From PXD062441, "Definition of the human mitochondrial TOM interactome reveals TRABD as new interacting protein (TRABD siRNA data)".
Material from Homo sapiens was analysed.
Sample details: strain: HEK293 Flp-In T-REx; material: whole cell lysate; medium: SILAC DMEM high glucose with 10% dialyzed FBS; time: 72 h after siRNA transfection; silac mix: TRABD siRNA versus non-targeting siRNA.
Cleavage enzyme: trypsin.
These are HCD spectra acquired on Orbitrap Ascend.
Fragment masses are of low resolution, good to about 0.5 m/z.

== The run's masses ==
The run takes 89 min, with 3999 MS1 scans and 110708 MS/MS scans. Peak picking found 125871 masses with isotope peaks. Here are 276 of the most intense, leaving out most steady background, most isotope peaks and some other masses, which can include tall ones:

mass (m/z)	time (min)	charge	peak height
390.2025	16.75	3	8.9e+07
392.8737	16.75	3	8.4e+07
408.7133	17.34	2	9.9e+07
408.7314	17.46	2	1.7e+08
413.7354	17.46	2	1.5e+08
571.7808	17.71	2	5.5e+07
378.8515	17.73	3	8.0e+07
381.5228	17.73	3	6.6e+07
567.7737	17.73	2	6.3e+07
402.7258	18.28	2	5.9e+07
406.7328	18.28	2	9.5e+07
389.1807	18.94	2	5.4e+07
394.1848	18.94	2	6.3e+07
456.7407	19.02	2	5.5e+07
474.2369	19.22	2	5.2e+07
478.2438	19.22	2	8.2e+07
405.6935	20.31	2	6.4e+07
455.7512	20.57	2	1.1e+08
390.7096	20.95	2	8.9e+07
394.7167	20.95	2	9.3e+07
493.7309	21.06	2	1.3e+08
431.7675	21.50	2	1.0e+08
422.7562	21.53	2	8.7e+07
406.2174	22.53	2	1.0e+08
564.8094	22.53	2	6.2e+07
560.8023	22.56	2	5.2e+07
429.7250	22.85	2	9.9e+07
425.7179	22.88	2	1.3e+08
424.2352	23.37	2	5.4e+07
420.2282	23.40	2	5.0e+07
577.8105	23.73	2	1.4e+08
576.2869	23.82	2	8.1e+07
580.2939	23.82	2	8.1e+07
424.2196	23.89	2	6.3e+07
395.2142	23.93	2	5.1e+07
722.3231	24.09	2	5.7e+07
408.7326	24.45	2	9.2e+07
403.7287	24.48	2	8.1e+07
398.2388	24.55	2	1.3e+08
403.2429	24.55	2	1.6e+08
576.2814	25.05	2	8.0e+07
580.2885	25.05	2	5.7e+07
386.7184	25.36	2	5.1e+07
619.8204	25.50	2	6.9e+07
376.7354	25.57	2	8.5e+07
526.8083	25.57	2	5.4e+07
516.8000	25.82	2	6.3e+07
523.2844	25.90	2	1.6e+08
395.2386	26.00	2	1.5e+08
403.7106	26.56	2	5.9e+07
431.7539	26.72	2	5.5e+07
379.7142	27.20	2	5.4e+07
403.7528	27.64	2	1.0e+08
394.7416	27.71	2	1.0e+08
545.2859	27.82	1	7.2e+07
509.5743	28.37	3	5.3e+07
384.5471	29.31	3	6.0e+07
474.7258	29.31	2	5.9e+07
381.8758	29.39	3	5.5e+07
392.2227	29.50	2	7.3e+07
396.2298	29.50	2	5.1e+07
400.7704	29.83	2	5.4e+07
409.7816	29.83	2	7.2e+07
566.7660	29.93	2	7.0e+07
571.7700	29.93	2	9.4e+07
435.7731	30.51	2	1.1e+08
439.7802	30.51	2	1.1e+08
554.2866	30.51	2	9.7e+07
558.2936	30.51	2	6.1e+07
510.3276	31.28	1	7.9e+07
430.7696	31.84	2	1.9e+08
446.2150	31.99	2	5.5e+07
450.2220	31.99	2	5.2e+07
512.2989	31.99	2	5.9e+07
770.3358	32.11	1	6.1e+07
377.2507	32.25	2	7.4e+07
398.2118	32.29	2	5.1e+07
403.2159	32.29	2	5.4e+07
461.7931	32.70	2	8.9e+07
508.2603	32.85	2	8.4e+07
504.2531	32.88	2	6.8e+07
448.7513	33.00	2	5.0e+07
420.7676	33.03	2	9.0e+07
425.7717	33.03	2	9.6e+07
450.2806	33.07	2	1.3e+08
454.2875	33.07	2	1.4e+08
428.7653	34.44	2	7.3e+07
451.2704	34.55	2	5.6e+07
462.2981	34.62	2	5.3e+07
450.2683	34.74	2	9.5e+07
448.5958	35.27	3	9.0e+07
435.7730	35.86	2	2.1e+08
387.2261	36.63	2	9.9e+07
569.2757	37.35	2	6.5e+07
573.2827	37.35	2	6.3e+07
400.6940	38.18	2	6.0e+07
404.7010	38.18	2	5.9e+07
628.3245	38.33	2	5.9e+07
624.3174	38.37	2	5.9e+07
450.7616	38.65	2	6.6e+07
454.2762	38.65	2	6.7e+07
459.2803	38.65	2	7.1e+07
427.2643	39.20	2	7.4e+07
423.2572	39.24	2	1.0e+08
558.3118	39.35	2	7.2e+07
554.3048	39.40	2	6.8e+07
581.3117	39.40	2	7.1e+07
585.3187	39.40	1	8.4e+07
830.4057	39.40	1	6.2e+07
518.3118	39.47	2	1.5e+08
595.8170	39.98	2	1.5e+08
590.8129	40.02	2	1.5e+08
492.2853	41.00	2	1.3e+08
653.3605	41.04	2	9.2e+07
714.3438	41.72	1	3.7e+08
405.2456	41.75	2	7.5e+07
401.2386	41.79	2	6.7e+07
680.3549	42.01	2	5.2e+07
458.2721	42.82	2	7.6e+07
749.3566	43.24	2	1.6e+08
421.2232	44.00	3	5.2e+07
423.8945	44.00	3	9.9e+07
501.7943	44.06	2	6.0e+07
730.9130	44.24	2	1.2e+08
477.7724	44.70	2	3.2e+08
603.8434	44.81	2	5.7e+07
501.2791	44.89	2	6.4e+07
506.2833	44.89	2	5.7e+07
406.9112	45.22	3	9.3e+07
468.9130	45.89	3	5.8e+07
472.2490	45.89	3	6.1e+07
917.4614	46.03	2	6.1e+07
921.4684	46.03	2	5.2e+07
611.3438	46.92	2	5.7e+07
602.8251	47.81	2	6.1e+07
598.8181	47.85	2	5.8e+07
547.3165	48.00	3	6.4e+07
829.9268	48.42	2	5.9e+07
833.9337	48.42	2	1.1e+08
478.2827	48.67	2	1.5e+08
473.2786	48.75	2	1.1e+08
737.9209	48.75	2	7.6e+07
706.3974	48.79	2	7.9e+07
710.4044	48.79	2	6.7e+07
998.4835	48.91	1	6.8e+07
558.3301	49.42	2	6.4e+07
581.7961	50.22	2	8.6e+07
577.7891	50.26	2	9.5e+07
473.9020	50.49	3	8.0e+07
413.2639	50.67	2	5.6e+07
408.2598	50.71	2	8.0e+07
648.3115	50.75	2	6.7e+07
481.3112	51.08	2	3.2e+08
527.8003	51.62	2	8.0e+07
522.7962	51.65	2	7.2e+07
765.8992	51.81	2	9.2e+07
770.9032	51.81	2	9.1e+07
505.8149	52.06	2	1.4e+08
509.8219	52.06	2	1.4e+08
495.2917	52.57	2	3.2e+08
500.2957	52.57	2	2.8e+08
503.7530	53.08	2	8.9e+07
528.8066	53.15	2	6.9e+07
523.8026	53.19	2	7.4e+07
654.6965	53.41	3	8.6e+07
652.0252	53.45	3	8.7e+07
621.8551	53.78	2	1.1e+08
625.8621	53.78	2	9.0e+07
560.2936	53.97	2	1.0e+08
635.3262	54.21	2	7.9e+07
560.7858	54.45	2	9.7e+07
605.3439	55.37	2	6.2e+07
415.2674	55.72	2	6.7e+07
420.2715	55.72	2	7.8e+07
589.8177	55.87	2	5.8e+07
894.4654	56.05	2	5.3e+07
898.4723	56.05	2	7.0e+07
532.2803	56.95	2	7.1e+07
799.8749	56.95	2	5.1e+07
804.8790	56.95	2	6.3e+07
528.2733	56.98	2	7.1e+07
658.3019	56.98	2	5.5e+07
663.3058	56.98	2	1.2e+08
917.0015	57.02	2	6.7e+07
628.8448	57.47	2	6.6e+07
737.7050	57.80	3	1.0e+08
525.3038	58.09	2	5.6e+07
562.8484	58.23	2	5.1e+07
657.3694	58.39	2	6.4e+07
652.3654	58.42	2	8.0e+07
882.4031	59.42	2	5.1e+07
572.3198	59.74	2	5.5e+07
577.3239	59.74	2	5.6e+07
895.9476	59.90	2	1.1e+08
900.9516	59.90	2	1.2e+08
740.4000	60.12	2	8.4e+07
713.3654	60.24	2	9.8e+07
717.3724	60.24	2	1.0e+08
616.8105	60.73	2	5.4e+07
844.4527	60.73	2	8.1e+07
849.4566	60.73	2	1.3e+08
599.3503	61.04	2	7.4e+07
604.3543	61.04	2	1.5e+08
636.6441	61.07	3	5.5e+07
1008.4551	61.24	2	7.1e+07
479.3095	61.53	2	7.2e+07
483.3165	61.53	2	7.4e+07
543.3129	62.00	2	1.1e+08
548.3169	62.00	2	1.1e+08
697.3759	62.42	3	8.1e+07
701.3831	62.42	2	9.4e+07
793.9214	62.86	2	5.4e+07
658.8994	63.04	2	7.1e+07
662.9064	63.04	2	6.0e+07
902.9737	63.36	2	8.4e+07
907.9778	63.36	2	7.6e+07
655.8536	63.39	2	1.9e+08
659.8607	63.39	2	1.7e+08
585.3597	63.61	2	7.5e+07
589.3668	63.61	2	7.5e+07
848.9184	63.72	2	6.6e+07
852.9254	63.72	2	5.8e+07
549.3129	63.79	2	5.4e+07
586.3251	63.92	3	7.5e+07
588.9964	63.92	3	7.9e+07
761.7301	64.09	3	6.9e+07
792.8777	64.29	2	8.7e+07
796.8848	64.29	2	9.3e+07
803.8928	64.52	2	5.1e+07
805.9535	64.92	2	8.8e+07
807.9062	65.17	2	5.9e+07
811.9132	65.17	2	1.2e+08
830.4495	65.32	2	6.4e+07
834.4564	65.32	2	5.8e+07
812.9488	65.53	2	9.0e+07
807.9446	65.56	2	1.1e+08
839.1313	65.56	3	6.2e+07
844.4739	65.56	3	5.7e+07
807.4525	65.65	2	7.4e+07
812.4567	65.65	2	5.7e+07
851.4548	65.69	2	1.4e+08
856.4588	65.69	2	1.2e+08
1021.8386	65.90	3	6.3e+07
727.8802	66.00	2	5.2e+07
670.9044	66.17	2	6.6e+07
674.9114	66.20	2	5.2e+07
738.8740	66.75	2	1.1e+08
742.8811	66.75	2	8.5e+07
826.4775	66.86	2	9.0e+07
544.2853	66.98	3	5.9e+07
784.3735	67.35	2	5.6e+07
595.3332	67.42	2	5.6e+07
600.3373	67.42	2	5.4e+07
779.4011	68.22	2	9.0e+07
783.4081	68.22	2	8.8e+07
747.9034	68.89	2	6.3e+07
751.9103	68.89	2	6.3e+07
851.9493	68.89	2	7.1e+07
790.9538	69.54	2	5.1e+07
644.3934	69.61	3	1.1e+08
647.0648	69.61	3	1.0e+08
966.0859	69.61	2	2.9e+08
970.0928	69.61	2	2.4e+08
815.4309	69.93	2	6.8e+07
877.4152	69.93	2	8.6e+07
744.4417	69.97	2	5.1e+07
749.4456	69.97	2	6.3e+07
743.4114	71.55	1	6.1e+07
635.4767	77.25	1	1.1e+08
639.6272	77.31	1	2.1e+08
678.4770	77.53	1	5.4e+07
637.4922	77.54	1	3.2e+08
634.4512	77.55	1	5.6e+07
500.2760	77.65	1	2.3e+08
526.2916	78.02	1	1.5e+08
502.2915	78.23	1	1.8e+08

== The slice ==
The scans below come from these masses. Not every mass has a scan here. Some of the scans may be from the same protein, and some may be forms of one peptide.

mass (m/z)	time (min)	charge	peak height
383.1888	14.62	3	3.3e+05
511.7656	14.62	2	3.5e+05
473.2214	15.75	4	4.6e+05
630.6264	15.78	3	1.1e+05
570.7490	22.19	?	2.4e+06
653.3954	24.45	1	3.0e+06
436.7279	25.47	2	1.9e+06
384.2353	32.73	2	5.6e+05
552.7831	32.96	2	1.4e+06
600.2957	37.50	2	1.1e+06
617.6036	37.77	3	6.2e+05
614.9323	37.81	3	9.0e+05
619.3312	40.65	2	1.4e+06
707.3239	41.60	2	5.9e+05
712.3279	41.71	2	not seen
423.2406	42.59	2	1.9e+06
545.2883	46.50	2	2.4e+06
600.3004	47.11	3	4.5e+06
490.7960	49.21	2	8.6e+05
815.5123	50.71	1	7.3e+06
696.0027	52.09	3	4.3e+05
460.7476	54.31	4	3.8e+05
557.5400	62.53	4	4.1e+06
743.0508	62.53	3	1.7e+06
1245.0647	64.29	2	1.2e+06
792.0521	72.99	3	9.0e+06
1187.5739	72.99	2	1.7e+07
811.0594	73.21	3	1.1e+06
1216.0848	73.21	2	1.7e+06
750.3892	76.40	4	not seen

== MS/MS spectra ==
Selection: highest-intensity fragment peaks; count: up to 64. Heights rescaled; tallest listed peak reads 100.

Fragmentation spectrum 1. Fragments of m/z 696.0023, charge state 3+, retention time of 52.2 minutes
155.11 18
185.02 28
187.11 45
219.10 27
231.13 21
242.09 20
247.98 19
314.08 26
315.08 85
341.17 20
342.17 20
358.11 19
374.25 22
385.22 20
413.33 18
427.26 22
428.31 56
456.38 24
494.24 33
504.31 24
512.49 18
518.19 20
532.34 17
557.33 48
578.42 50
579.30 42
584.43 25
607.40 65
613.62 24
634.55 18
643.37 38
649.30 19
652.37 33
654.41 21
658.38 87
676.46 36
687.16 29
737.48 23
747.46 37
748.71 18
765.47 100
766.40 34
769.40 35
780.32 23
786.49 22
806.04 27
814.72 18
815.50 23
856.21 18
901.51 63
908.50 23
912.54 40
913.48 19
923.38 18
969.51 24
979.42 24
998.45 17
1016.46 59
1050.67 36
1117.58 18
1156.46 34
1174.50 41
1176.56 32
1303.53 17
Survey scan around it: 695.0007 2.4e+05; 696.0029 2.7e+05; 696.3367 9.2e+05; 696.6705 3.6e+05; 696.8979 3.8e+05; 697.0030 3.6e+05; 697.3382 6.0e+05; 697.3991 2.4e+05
First choice: K[Label:13C(6)15N(2)]EDLISAFGTDDQTEIC[Carbamidomethyl]K[Label:13C(6)15N(2)] (confidence 99%)
Fragment ions:
- y1+, 155.11
- b4++, 247.98
- y2+, 315.08
- y3+, 428.31
- b4+, 494.24
- y4+, 557.33
- b11-H2O++, 584.43
- b5+, 607.40
- y5+, 658.38
- b6-H2O+, 676.46
- a7+, 737.48
- b7-H2O+, 747.46
- b7+ or b14++, 765.47
- y6-NH3+, 769.40
- y6+, 786.49
- y7+, 901.51
- b8+, 912.54
- b8+ 13C, 913.48
- b9+, 969.51
- y8-H2O+, 998.45
- y8+, 1016.46
- y9+, 1117.58
- y10+, 1174.50

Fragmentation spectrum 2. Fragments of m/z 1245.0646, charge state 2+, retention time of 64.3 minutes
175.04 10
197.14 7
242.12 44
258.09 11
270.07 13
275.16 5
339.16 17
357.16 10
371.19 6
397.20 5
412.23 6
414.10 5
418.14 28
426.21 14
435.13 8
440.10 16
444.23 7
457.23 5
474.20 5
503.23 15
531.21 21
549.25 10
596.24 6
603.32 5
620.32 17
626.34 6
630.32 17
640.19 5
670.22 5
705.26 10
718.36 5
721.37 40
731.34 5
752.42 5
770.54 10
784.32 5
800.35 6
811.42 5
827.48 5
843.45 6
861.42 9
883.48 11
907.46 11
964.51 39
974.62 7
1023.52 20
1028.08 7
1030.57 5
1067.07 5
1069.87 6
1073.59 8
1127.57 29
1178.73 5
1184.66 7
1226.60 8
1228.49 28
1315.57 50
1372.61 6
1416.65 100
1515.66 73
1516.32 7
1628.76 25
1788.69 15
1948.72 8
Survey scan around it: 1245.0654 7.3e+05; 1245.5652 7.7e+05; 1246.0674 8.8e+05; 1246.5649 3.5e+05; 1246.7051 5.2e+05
First choice: [Carbamidomethyl]-LVSSPC[Carbamidomethyl]C[Carbamidomethyl]IVTSTYGWTANMER (confidence 60%); else none of these (confidence 40%)
Fragment ions:
- y1+, 175.04
- a2+, 242.12
- b2+, 270.07
- b3-H2O+, 339.16
- b3+, 357.16
- y3-NH3+, 418.14
- b4-H2O+, 426.21
- y3+, 435.13
- b4+, 444.23
- y4-H2O+, 531.21
- y4+, 549.25
- y5-NH3+, 603.32
- y5+, 620.32
- y6+, 721.37
- b7-H2O+, 843.45
- b7+, 861.42
- y7+, 907.46
- y8+, 964.51
- b8+, 974.62
- y17++, 1023.52
- y18++, 1067.07
- b9+, 1073.59
- y9+, 1127.57
- y10+, 1228.49
- y11+, 1315.57
- y12+, 1416.65
- y13+, 1515.66
- y14+, 1628.76
- y15+, 1788.69
- y16+, 1948.72

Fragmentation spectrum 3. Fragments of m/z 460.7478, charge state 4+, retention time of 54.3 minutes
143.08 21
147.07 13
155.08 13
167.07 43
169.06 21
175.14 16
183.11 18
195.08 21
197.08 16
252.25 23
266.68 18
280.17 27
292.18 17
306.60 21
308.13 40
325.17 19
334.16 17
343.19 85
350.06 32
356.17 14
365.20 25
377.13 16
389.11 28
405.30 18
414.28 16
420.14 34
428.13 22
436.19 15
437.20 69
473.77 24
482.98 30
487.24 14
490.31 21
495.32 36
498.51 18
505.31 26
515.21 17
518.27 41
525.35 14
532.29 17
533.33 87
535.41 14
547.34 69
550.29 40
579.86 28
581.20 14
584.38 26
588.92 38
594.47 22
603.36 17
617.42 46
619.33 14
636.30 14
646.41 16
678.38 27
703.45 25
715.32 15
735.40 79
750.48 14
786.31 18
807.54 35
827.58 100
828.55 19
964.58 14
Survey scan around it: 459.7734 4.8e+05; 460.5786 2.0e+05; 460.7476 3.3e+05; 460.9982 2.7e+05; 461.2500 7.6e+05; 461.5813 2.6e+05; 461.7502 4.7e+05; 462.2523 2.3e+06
First choice: [Carbamidomethyl]-HLEINPDHPIVETLR (confidence 65%); else H[Carbamidomethyl]LEINPDHPIVETLR (confidence 5%); else none of these (confidence 30%)
These differ only in where the modification sits.
Fragment ions, assuming the first:
- a1+, 167.07
- y1+, 175.14
- b1+, 195.08
- a2+, 280.17
- b2+, 308.13
- y3+, 389.11
- y7++, 414.28
- b3+, 437.20
- y8++, 482.98
- y4+, 518.27
- b4-H2O+, 532.29
- b4+, 550.29
- y10++, 588.92
- b10-H2O++, 603.36
- y5+, 617.42
- a5+, 636.30
- y7+, 827.58
- y7+ 13C, 828.55
- y8+, 964.58

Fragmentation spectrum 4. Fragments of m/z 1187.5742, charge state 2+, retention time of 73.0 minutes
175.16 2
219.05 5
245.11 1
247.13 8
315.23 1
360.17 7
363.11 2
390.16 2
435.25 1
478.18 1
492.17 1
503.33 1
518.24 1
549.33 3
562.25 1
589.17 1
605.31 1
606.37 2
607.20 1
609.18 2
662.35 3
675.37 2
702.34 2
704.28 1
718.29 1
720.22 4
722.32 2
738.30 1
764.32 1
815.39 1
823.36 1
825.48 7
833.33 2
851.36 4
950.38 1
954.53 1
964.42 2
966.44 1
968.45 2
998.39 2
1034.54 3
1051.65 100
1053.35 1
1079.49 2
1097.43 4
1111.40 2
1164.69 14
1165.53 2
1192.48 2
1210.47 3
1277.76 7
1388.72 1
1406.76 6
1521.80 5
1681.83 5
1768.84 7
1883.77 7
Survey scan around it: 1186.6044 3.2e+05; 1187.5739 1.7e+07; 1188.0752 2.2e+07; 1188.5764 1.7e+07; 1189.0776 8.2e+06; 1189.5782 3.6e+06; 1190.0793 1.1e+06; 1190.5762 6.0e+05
First choice: VFIMDSC[Carbamidomethyl]DELIPEYLNFIR (confidence 99%)
Fragment ions:
- y1+, 175.16
- a2+, 219.05
- b2+, 247.13
- b3+, 360.17
- y3+, 435.25
- y4+, 549.33
- y5+, 662.35
- y6+, 825.48
- b8-H2O+, 950.38
- y7+, 954.53
- y8-NH3+, 1034.54
- y8+, 1051.65
- b9+, 1097.43
- y9+, 1164.69
- y9+ 13C, 1165.53
- b10-H2O+, 1192.48
- b10+, 1210.47
- y10+, 1277.76
- y11+, 1406.76
- y12+, 1521.80
- y13+, 1681.83
- y14+, 1768.84
- y15+, 1883.77

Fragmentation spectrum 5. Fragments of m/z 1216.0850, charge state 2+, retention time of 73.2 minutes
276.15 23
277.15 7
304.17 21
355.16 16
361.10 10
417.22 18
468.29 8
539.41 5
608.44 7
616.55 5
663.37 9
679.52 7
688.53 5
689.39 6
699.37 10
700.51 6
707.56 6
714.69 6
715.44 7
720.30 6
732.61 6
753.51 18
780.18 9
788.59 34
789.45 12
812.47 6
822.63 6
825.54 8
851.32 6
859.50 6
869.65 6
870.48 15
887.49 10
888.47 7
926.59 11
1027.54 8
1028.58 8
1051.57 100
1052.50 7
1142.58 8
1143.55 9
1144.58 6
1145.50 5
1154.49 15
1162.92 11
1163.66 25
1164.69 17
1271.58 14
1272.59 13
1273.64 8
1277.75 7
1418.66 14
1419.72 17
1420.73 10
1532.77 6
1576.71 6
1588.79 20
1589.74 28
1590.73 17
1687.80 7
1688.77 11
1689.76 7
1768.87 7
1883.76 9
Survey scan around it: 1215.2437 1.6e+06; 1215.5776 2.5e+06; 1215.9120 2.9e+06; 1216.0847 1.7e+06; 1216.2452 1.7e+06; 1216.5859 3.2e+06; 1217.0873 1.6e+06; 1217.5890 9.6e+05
First choice: [Carbamidomethyl]-VFIMDSC[Carbamidomethyl]DELIPEYLNFIR (confidence 40%); else none of these (confidence 60%)
Fragment ions:
- a2+, 276.15
- b2+, 304.17
- b3+, 417.22
- b5+, 663.37
- y6+, 825.54
- y8+, 1051.57
- y8+ 13C, 1052.50
- b9+, 1154.49
- y9+, 1164.69
- y10+, 1277.75
- b13-H2O+, 1588.79
- b13-NH3+, 1589.74
- b13-NH3+ 13C, 1590.73
- y14+, 1768.87
- y15+, 1883.76

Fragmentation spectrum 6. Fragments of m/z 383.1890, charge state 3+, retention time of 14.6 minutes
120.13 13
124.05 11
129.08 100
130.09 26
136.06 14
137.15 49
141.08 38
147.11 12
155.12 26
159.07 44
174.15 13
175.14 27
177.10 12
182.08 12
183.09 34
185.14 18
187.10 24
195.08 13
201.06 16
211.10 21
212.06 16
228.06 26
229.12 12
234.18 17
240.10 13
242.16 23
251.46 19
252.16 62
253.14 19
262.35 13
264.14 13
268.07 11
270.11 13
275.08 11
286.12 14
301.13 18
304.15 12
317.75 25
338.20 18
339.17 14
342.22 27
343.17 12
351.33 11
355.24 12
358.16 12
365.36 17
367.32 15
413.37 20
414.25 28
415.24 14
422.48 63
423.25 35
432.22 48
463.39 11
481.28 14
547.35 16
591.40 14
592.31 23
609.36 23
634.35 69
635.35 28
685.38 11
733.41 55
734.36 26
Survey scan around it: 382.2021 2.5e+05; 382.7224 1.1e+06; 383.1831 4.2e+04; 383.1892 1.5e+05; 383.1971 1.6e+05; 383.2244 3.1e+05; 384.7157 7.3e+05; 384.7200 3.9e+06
First choice: GEVQ[Deamidated]VSDKER (confidence 98%)
Fragment ions:
- a2+, 159.07
- y1+, 175.14
- b2+, 187.10
- b3+, 286.12
- b6++, 301.13
- y2+, 304.15
- y5++, 317.75
- y6++, 367.32
- y3+, 432.22
- y8++, 481.28
- y4+, 547.35
- y5+, 634.35
- y5+ 13C, 635.35
- y6+, 733.41
- y6+ 13C, 734.36

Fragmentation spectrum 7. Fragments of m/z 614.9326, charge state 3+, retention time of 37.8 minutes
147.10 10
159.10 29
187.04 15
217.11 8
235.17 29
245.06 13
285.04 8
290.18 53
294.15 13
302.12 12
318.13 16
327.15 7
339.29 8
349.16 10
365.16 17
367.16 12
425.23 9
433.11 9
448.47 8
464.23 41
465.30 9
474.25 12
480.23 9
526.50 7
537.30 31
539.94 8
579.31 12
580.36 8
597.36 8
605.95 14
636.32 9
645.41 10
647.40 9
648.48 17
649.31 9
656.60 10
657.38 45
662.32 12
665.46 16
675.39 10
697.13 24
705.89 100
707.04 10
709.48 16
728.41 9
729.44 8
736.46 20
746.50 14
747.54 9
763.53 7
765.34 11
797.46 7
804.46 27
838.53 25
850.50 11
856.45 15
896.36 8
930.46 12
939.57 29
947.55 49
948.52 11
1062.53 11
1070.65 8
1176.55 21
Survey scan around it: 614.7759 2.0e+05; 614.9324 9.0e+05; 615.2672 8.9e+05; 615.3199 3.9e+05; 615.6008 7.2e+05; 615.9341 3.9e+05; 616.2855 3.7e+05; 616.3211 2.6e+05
First choice: MWDPHNDPNAQGDAFK (confidence 99%)
Fragment ions:
- y1+, 147.10
- imm(W), 159.10
- b3++, 217.11
- a2+, 290.18
- y2+, 294.15
- b2+, 318.13
- y3+, 365.16
- b3+, 433.11
- y9++, 474.25
- y4+, 480.23
- y5+, 537.30
- y6-H2O+, 647.40
- y12++, 657.38
- y6+, 665.46
- y13++, 705.89
- y7+, 736.46
- y14++, 763.53
- y8+, 850.50
- y15++, 856.45
- b7+, 896.36
- y9+, 947.55
- y9+ 13C, 948.52
- y10+, 1062.53
- y11+, 1176.55

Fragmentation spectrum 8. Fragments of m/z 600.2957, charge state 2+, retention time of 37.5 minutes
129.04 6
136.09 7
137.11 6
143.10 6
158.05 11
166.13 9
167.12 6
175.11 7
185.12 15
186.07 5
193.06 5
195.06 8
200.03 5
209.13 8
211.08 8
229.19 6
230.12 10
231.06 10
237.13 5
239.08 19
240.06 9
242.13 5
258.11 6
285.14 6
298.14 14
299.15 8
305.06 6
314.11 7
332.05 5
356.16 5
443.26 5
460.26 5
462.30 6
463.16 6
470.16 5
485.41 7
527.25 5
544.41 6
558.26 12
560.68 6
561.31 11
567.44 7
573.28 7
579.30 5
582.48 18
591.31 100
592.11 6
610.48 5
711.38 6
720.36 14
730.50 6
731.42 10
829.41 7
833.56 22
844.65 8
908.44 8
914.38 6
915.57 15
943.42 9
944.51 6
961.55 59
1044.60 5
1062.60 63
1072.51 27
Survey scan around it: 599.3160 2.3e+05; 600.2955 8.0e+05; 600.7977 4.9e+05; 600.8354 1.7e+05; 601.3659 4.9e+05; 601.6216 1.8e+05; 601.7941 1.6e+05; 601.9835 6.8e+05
First choice: HTQLEQMFR[Label:13C(6)15N(4)] (confidence 99%)
Fragment ions:
- y1+, 185.12
- a2+, 211.08
- b2+, 239.08
- y2-H2O+, 314.11
- b4-H2O+, 462.30
- y4-H2O+, 573.28
- y5+, 720.36
- y6+, 833.56
- y7-H2O+, 943.42
- y7+, 961.55
- y8-H2O+, 1044.60
- y8+, 1062.60

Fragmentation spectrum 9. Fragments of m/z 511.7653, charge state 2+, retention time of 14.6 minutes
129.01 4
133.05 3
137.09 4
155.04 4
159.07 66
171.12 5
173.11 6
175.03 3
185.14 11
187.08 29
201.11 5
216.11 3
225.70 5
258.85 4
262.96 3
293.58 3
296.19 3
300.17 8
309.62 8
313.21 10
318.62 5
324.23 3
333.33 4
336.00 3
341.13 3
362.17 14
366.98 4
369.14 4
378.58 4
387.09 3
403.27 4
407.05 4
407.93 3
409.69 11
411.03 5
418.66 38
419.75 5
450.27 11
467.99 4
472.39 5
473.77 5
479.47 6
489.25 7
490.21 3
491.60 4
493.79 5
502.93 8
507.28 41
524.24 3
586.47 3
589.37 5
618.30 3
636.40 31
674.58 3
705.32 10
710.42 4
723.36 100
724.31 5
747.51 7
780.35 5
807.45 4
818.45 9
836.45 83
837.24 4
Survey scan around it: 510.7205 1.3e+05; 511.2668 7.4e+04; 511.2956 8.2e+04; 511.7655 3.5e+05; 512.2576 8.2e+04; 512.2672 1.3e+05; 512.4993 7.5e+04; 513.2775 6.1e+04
First choice: SVLSEGHQR[Label:13C(6)15N(4)] (confidence 99%)
Fragment ions:
- a2+, 159.07
- y1+, 185.14
- b2+, 187.08
- y2-NH3+, 296.19
- b3+, 300.17
- y2+, 313.21
- y6++, 362.17
- b4-H2O+, 369.14
- y7-H2O++, 409.69
- y7++, 418.66
- y3+, 450.27
- p-H2O++, 502.93
- y4+, 507.28
- y5-H2O+, 618.30
- y5+, 636.40
- y6-H2O+, 705.32
- b7+, 710.42
- y6+, 723.36
- y6+ 13C, 724.31
- y7-H2O+, 818.45
- y7+, 836.45

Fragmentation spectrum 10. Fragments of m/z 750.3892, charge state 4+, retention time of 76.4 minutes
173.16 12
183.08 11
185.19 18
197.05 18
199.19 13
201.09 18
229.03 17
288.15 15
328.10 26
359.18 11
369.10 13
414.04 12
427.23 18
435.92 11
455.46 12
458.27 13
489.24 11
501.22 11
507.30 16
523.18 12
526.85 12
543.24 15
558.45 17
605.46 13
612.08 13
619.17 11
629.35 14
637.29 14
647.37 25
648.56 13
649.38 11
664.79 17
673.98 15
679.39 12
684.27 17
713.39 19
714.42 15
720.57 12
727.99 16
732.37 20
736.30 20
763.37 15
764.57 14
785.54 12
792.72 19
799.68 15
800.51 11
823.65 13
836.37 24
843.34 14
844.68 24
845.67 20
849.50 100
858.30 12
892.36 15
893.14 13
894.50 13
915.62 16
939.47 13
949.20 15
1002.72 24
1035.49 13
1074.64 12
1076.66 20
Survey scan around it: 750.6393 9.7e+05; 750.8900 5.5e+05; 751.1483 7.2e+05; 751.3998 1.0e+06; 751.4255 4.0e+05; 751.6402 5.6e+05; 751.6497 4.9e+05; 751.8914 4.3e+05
First choice: DLVVLLFETALLSSGFSLEDPQTHSNR[Label:13C(6)15N(4)] (confidence 99%)
Fragment ions:
- y1+, 185.19
- a2+, 201.09
- b2+, 229.03
- b3+, 328.10
- y3-NH3+, 369.10
- b4+, 427.23
- y4+, 523.18
- y15++, 836.37
- y7+, 849.50
- y19++, 1035.49

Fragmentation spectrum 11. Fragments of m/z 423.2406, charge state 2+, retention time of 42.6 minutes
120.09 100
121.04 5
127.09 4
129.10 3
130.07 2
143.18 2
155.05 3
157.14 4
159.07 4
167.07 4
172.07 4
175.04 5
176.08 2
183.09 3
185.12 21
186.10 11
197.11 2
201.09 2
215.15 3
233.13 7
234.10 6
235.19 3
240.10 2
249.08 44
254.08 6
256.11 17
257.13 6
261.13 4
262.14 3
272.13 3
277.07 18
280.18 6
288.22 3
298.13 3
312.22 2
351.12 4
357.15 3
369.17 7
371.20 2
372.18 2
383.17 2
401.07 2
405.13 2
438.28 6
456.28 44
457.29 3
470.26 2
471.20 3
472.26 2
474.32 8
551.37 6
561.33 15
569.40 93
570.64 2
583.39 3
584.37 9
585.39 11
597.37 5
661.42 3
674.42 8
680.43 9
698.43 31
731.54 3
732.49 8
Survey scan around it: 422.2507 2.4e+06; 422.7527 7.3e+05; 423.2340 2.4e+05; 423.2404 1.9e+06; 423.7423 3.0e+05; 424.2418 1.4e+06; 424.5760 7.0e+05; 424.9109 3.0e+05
First choice: FEISAIR[Label:13C(6)15N(4)] (confidence 99%)
Fragment ions:
- y1-H2O+, 167.07
- y1+, 185.12
- a2+, 249.08
- b2+, 277.07
- y2-H2O+, 280.18
- y2+, 298.13
- y3+, 369.17
- b3-H2O+, 372.18
- y4-H2O+, 438.28
- y4+, 456.28
- y4+ 13C, 457.29
- y5-H2O+, 551.37
- y5+, 569.40
- b6+, 661.42
- y6-H2O+, 680.43
- y6+, 698.43

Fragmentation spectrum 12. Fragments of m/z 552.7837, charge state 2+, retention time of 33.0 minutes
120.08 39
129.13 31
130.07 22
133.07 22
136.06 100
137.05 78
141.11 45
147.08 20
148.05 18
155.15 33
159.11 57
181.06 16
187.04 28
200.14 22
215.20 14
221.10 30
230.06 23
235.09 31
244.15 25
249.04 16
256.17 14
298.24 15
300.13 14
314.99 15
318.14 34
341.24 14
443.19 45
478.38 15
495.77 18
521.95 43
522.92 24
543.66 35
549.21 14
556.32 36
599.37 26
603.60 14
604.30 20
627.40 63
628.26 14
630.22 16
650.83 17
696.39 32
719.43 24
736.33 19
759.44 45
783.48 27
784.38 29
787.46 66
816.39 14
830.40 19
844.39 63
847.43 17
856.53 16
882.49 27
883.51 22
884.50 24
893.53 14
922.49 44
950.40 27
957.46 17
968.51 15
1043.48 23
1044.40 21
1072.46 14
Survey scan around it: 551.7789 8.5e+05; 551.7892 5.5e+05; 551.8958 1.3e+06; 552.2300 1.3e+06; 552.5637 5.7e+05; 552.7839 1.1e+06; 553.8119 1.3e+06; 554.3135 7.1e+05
First choice: R[Label:13C(6)15N(4)]FEIAC[Carbamidomethyl]YK[Label:13C(6)15N(2)] (confidence 99%)
Fragment ions:
- imm(F), 120.08
- imm(Y), 136.06
- y1+, 155.15
- y2-H2O+, 300.13
- y2+, 318.14
- b3+, 443.19
- y3+, 478.38
- p-H2O++, 543.66
- y4+, 549.21
- b4+, 556.32
- b5+, 627.40
- b5+ 13C, 628.26
- b6+, 787.46
- b7+, 950.40

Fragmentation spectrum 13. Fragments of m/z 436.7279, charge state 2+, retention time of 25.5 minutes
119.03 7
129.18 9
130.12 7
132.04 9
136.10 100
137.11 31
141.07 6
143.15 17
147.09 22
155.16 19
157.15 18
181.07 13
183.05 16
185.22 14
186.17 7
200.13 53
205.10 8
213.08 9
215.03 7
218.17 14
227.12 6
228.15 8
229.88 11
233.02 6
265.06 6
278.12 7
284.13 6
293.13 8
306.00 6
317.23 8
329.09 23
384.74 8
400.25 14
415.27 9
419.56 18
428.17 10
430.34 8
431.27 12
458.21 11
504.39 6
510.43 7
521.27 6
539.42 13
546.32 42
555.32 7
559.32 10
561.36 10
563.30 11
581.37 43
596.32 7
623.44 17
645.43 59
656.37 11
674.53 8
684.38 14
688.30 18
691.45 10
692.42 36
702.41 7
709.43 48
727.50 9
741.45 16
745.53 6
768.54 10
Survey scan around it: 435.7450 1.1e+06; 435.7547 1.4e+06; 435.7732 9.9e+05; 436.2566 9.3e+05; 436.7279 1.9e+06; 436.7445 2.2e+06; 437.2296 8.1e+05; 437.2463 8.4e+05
First choice: YQR[Label:13C(6)15N(4)]PEGL (confidence 99%)
Fragment ions:
- y1+, 132.04
- y4+, 415.27
- a3+, 430.34
- b3+, 458.21
- b4+, 555.32
- y5+, 581.37
- b5+, 684.38
- y6-H2O+, 691.45
- y6+, 709.43
- b6+, 741.45

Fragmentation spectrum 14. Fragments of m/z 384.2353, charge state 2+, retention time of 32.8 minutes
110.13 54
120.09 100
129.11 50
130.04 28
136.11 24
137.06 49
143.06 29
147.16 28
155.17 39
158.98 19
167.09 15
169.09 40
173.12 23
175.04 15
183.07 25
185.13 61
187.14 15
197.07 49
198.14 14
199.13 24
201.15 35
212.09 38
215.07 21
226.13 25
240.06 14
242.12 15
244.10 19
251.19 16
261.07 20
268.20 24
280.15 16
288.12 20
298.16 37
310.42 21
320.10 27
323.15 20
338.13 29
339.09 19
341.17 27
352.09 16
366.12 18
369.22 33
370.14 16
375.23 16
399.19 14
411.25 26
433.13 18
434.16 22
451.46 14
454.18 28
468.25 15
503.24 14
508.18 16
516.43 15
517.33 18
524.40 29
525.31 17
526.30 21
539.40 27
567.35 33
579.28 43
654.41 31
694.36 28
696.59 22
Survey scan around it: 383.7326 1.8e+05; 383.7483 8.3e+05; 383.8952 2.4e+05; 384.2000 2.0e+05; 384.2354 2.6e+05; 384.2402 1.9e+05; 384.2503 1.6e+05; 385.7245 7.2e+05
First choice: AGDLLLR[Label:13C(6)15N(4)] (confidence 90%)
Fragment ions:
- b2+, 129.11
- y1-H2O+, 167.09
- y1+, 185.13
- b3-H2O+, 226.13
- b3+, 244.10
- y2-H2O+, 280.15
- y2+, 298.16
- p-H2O++, 375.23
- y3+, 411.25
- y4+, 524.40
- y6+, 696.59

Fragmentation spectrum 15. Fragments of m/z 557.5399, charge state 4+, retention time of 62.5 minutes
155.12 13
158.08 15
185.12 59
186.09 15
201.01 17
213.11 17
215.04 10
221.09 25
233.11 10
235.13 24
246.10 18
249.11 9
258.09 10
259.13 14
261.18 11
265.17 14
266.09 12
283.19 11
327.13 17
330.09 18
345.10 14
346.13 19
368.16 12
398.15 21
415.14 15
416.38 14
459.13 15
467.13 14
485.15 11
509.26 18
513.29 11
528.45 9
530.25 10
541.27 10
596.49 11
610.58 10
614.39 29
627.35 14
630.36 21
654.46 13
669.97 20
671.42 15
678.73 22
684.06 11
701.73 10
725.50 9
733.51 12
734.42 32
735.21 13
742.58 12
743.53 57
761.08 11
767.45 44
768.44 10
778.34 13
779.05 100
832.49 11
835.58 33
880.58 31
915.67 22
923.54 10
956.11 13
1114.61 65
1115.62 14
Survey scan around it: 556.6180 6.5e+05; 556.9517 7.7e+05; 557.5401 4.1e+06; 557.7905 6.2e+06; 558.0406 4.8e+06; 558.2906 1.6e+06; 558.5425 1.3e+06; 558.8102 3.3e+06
First choice: LVNAC[Carbamidomethyl]LAEELPHIHAFEQK[Label:13C(6)15N(2)] (confidence 99%)
Fragment ions:
- y1+, 155.12
- a2+, 185.12
- b2+, 213.11
- y2-H2O+, 265.17
- y2+, 283.19
- b3+, 327.13
- b4+, 398.15
- b5-NH3+ or y4-H2O+, 541.27
- y10++, 614.39
- y5+, 630.36
- b6+, 671.42
- y12-H2O++, 734.42
- b7+, 742.58
- y12++, 743.53
- y6+, 767.45
- y6+ 13C, 768.44
- y13++, 779.05
- y14++, 835.58
- y7+, 880.58
- y15++, 915.67
- y9+, 1114.61
- y9+ 13C, 1115.62

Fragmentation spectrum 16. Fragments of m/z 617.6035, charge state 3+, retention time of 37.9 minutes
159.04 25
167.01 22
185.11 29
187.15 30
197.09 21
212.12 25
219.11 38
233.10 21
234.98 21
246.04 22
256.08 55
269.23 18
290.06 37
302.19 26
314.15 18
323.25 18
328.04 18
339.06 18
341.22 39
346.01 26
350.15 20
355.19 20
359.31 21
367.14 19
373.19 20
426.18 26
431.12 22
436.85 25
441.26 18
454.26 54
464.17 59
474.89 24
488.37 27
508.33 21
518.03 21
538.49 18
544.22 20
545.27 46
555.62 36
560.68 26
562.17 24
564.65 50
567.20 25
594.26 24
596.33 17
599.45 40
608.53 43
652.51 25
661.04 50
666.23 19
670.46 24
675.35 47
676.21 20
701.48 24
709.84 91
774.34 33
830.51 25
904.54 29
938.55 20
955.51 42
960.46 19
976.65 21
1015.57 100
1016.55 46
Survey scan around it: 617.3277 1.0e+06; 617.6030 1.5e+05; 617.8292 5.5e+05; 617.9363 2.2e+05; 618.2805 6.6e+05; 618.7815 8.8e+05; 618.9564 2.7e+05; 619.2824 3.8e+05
Compared with scan 7, this peptide measures about 8.01 Da heavier. Shifted by that mass: that scan's y2+ to 302.19, y3+ to 373.19, y4+ to 488.37, y5+ to 545.27, y9+ to 955.51.
First choice: MWDPHNDPNAQGDAFK[Label:13C(6)15N(2)] (confidence 65%); else none of these (confidence 35%)
Fragment ions:
- imm(W), 159.04
- y3++, 187.15
- a2+, 290.06
- y2+, 302.19
- y3-H2O+, 355.19
- y3+, 373.19
- y4+, 488.37
- y5+, 545.27
- y13++, 709.84
- y9+, 955.51

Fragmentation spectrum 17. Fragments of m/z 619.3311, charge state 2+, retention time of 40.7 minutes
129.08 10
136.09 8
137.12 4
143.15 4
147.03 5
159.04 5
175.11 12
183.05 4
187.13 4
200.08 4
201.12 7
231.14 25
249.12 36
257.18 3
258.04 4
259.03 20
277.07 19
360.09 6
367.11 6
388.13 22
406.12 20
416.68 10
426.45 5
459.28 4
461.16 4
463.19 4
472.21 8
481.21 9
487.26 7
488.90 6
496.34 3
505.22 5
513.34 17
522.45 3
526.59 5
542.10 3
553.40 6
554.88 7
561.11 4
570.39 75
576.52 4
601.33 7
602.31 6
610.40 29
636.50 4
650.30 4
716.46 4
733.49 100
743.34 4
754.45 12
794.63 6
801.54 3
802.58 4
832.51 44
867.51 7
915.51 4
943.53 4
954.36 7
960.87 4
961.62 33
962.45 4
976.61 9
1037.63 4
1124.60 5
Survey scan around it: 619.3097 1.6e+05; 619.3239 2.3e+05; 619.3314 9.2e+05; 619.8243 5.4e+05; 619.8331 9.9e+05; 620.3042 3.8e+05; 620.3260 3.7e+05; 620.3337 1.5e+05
First choice: EFEVYGPIKR (confidence 99%)
Fragment ions:
- imm(Y), 136.09
- y1+, 175.11
- a2+, 249.12
- b2-H2O+, 259.03
- b2+, 277.07
- b3-H2O+, 388.13
- b3+, 406.12
- y7++, 416.68
- y8++, 481.21
- b4-H2O+, 487.26
- y4-NH3+, 496.34
- b4+, 505.22
- y4+, 513.34
- y5-NH3+, 553.40
- y9++, 554.88
- y5+, 570.39
- p-H2O++, 610.40
- b5-H2O+, 650.30
- y6-NH3+, 716.46
- y6+, 733.49
- y7+, 832.51
- y8-H2O+, 943.53
- y8+, 961.62
- y8+ 13C, 962.45

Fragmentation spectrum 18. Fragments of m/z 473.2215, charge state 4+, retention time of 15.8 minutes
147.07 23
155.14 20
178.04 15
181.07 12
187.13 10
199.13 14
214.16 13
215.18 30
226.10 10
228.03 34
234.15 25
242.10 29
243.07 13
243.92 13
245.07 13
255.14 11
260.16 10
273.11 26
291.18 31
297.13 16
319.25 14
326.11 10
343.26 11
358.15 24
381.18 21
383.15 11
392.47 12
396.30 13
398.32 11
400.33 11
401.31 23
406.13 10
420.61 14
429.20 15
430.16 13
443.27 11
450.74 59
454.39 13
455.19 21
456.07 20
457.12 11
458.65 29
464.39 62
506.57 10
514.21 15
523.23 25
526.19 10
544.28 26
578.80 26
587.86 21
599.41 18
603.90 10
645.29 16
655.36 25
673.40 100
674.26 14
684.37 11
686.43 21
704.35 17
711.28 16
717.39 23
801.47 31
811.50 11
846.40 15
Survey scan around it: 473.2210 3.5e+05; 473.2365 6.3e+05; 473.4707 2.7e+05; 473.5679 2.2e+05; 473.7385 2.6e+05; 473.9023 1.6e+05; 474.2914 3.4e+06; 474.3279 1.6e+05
First choice: IEDVGSDEEDDSGK[Label:13C(6)15N(2)]DK[Label:13C(6)15N(2)]K[Label:13C(6)15N(2)] (confidence 99%)
Fragment ions:
- y1+, 155.14
- a2+, 215.18
- y2+, 291.18
- b3+, 358.15
- a4+, 429.20
- y8++, 458.65
- b5+, 514.21
- y9++, 523.23
- y10++, 587.86
- y5+, 599.41
- y11++, 645.29
- y6+, 686.43
- y13++, 717.39
- y7+, 801.47

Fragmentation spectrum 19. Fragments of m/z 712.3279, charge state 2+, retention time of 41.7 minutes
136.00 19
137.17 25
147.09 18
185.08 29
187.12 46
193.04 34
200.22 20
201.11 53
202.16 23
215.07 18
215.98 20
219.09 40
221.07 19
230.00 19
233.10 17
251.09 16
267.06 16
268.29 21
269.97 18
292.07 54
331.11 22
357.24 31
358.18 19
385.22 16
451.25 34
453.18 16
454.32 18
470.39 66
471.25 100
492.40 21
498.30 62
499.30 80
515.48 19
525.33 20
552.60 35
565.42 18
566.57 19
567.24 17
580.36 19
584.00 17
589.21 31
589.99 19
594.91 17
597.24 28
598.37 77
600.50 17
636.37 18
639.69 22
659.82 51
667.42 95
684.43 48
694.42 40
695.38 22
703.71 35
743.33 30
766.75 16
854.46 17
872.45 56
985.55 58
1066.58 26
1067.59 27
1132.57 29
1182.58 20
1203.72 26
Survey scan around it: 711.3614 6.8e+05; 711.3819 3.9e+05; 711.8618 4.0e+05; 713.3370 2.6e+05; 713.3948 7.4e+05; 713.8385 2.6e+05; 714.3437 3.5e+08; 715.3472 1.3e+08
First choice: GYAFIEYEHER[Label:13C(6)15N(4)] (confidence 99%)
Fragment ions:
- imm(Y), 136.00
- y1+, 185.08
- a2+, 193.04
- b2+, 221.07
- b3+, 292.07
- y3+, 451.25
- y4+, 580.36
- p-H2O++, 703.71
- y5+, 743.33
- y6-H2O+, 854.46
- y6+, 872.45
- y7+, 985.55
- y8+, 1132.57
- y9+, 1203.72

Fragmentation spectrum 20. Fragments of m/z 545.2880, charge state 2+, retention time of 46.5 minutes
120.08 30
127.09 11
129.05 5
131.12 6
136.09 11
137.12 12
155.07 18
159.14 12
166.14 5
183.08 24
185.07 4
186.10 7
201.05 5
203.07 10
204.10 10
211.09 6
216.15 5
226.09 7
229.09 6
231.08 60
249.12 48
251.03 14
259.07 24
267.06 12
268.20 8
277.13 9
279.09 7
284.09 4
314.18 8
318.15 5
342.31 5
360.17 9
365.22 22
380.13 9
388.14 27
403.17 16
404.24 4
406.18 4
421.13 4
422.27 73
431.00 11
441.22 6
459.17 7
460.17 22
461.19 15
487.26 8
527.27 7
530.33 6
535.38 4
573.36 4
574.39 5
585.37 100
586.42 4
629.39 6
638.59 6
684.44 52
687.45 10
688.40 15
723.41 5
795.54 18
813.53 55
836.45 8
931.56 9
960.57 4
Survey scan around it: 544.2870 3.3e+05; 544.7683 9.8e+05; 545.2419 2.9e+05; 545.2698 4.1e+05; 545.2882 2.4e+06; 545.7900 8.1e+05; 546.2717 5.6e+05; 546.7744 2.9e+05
Relative to scan 17, the neutral mass is about 148.09 Da lighter. Recurring here: scan 17's b2+ and b3+. Shifted by that mass: scan 17's y4+ to 365.22 (y3+ here), y5+ to 422.27 (y4+ here), y6+ to 585.37 (y5+ here), y7+ to 684.44 (y6+ here), y8+ to 813.53 (y7+ here).
First choice: EFEVYGPIK[Label:13C(6)15N(2)] (confidence 99%)
Fragment ions:
- imm(F), 120.08
- imm(Y), 136.09
- y1-H2O+, 137.12
- y1+, 155.07
- a2+, 249.12
- b2-H2O+, 259.07
- y2+, 268.20
- b2+, 277.13
- y3+, 365.22
- b3-H2O+, 388.14
- b3+, 406.18
- y4+, 422.27
- b4-H2O+, 487.26
- y5+, 585.37
- y5+ 13C, 586.42
- y6+, 684.44
- y7-H2O+, 795.54
- y7+, 813.53
- y8+, 960.57

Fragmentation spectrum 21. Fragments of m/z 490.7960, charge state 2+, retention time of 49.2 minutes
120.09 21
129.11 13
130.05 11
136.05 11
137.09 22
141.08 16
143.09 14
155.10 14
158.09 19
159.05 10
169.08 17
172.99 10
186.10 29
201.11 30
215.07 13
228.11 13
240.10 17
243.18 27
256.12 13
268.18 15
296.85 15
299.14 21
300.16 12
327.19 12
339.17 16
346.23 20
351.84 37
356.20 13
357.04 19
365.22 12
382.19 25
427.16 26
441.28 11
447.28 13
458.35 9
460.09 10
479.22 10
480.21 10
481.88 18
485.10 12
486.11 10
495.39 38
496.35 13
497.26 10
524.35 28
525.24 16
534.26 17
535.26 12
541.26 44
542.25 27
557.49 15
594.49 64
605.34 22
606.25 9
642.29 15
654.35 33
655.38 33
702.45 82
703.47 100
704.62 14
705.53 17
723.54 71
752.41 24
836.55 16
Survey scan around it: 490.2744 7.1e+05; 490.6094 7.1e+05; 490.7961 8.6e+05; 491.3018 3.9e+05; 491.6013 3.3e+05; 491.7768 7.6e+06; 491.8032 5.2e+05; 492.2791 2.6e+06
First choice: GSLEVLNLK[Label:13C(6)15N(2)] (confidence 99%)
Fragment ions:
- y1-H2O+, 137.09
- y1+, 155.10
- b3-H2O+, 240.10
- y2+, 268.18
- y3+, 382.19
- p-H2O++, 481.88
- y4+, 495.39
- y4+ 13C, 496.35
- y5+, 594.49
- y6+, 723.54
- y7+, 836.55

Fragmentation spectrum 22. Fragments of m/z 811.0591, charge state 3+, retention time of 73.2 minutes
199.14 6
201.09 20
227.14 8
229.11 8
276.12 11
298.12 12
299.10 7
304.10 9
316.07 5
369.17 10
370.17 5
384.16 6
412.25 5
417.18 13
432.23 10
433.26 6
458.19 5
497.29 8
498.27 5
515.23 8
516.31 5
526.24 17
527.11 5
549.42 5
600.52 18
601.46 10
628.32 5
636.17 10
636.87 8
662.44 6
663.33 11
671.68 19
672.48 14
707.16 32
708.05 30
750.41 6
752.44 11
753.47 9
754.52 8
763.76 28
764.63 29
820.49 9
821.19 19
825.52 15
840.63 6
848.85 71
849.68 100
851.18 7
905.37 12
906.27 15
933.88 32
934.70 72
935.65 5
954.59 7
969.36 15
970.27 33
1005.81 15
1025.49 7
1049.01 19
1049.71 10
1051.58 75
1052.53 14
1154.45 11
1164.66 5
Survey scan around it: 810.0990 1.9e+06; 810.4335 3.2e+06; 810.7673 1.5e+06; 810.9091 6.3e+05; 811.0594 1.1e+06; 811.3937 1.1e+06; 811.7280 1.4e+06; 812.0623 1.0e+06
Relative to scan 4, the neutral mass is about 57.02 Da heavier. Shared peaks include that scan's y4+, y5+, y6+, y7+, y8+ and y9+. Shifted by that mass: scan 4's b2+ to 304.10, b3+ to 417.18, b9+ to 1154.45.
First choice: [Carbamidomethyl]-VFIMDSC[Carbamidomethyl]DELIPEYLNFIR (confidence 70%); else none of these (confidence 30%)
Fragment ions:
- a2+, 276.12
- b2+, 304.10
- b3+, 417.18
- y8++, 526.24
- y4+, 549.42
- y5+, 662.44
- b5+, 663.33
- b6+, 750.41
- y12-H2O++, 752.44
- y6+, 825.52
- y7+, 954.59
- b8+, 1025.49
- y8+, 1051.58
- y8+ 13C, 1052.53
- b9+, 1154.45
- y9+, 1164.66

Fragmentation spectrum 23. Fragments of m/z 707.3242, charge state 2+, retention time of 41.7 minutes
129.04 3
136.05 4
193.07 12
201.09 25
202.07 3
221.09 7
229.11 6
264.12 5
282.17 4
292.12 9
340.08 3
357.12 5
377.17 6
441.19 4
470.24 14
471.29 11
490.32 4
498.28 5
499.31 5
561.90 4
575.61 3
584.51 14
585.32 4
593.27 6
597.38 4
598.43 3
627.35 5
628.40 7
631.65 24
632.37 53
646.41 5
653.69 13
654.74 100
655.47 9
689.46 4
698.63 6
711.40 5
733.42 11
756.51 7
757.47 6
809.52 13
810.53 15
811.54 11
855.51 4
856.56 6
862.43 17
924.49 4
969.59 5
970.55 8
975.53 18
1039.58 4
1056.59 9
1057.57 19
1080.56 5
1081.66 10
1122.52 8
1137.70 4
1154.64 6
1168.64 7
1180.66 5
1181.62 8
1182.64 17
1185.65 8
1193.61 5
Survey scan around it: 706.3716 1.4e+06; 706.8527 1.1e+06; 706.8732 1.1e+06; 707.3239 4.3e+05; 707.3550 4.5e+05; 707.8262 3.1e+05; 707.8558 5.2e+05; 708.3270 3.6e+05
Relative to scan 19, the neutral mass is about 10.01 Da lighter. Recurring here: that scan's b2+ and b3+. Shifted by that mass: scan 19's y3+ to 441.19, y5+ to 733.42, y6+ to 862.43, y7+ to 975.53, y8+ to 1122.52.
First choice: GYAFIEYEHER (confidence 90%)
Fragment ions:
- imm(Y), 136.05
- a2+, 193.07
- b2+, 221.09
- a3+, 264.12
- b3+, 292.12
- y3+, 441.19
- y8++, 561.90
- y9++, 597.38
- y5+, 733.42
- y6+, 862.43
- y7+, 975.53
- y8+, 1122.52
- y9+, 1193.61

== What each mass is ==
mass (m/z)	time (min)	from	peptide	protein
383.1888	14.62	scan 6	GEVQ[Deamidated]VSDKER	SBDS
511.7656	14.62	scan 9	SVLSEGHQR[Label:13C(6)15N(4)]	CIAO1
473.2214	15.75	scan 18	IEDVGSDEEDDSGK[Label:13C(6)15N(2)]DK[Label:13C(6)15N(2)]K[Label:13C(6)15N(2)]	HSP90AB1 (or a close relative)
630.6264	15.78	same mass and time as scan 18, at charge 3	IEDVGSDEEDDSGK[Label:13C(6)15N(2)]DK[Label:13C(6)15N(2)]K[Label:13C(6)15N(2)]	HSP90AB1 (or a close relative)
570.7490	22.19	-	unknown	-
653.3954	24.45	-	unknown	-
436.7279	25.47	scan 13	YQR[Label:13C(6)15N(4)]PEGL	CIAO1
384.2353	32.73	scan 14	AGDLLLR[Label:13C(6)15N(4)]	USP24
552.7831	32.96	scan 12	R[Label:13C(6)15N(4)]FEIAC[Carbamidomethyl]YK[Label:13C(6)15N(2)]	SBDS
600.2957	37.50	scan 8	HTQLEQMFR[Label:13C(6)15N(4)]	SBDS
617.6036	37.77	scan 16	MWDPHNDPNAQGDAFK[Label:13C(6)15N(2)] (uncertain)	SNRNP70, if the peptide is right
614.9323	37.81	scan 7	MWDPHNDPNAQGDAFK	SNRNP70
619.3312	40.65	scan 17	EFEVYGPIKR	SNRNP70
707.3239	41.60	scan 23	GYAFIEYEHER	SNRNP70
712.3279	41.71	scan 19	GYAFIEYEHER[Label:13C(6)15N(4)]	SNRNP70
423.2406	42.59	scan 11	FEISAIR[Label:13C(6)15N(4)]	PGM2
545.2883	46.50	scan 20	EFEVYGPIK[Label:13C(6)15N(2)]	SNRNP70
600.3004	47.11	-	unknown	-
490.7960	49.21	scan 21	GSLEVLNLK[Label:13C(6)15N(2)]	SBDS
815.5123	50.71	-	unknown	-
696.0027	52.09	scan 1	K[Label:13C(6)15N(2)]EDLISAFGTDDQTEIC[Carbamidomethyl]K[Label:13C(6)15N(2)]	SBDS
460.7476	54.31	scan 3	[Carbamidomethyl]-HLEINPDHPIVETLR (uncertain)	HSP90AB1, if the peptide is right
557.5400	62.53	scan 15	LVNAC[Carbamidomethyl]LAEELPHIHAFEQK[Label:13C(6)15N(2)]	BOLA2
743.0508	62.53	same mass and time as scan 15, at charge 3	LVNAC[Carbamidomethyl]LAEELPHIHAFEQK[Label:13C(6)15N(2)]	BOLA2
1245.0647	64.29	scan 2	[Carbamidomethyl]-LVSSPC[Carbamidomethyl]C[Carbamidomethyl]IVTSTYGWTANMER (uncertain)	HSP90AB1, if the peptide is right
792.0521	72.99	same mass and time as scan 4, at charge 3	VFIMDSC[Carbamidomethyl]DELIPEYLNFIR	HSP90AB1
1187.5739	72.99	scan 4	VFIMDSC[Carbamidomethyl]DELIPEYLNFIR	HSP90AB1
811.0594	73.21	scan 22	[Carbamidomethyl]-VFIMDSC[Carbamidomethyl]DELIPEYLNFIR (uncertain)	HSP90AB1, if the peptide is right
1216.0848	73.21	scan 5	[Carbamidomethyl]-VFIMDSC[Carbamidomethyl]DELIPEYLNFIR (only a guess)	HSP90AB1, if the peptide is right
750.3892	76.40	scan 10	DLVVLLFETALLSSGFSLEDPQTHSNR[Label:13C(6)15N(4)]	HSP90AB1

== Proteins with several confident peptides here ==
- Scans 1, 6, 8, 12 and 21: 5 peptides of Ribosome maturation protein SBDS (SBDS, Q9Y3A5). These scans cover residues 26-33, 68-85, 91-109 and 232-240 of its 250 residues.
- Scans 4, 10 and 18: 3 peptides of Heat shock protein HSP 90-beta (HSP90AB1, P08238). These scans cover residues 250-266, 360-378 and 653-679 of its 724 residues. 1 of the peptides could also come from a close relative. Scans 2, 3, 5 and 22 may belong here too.
- Scans 7, 17, 19, 20 and 23: 4 peptides of U1 small nuclear ribonucleoprotein 70 kDa (SNRNP70, P08621). These scans cover residues 88-103, 122-131 and 145-155 of its 437 residues. Scan 16 may belong here too.
- Scans 9 and 13: 2 peptides of Probable cytosolic iron-sulfur protein assembly protein CIAO1 (CIAO1, O76071). These scans cover residues 54-62 and 333-339 of its 339 residues.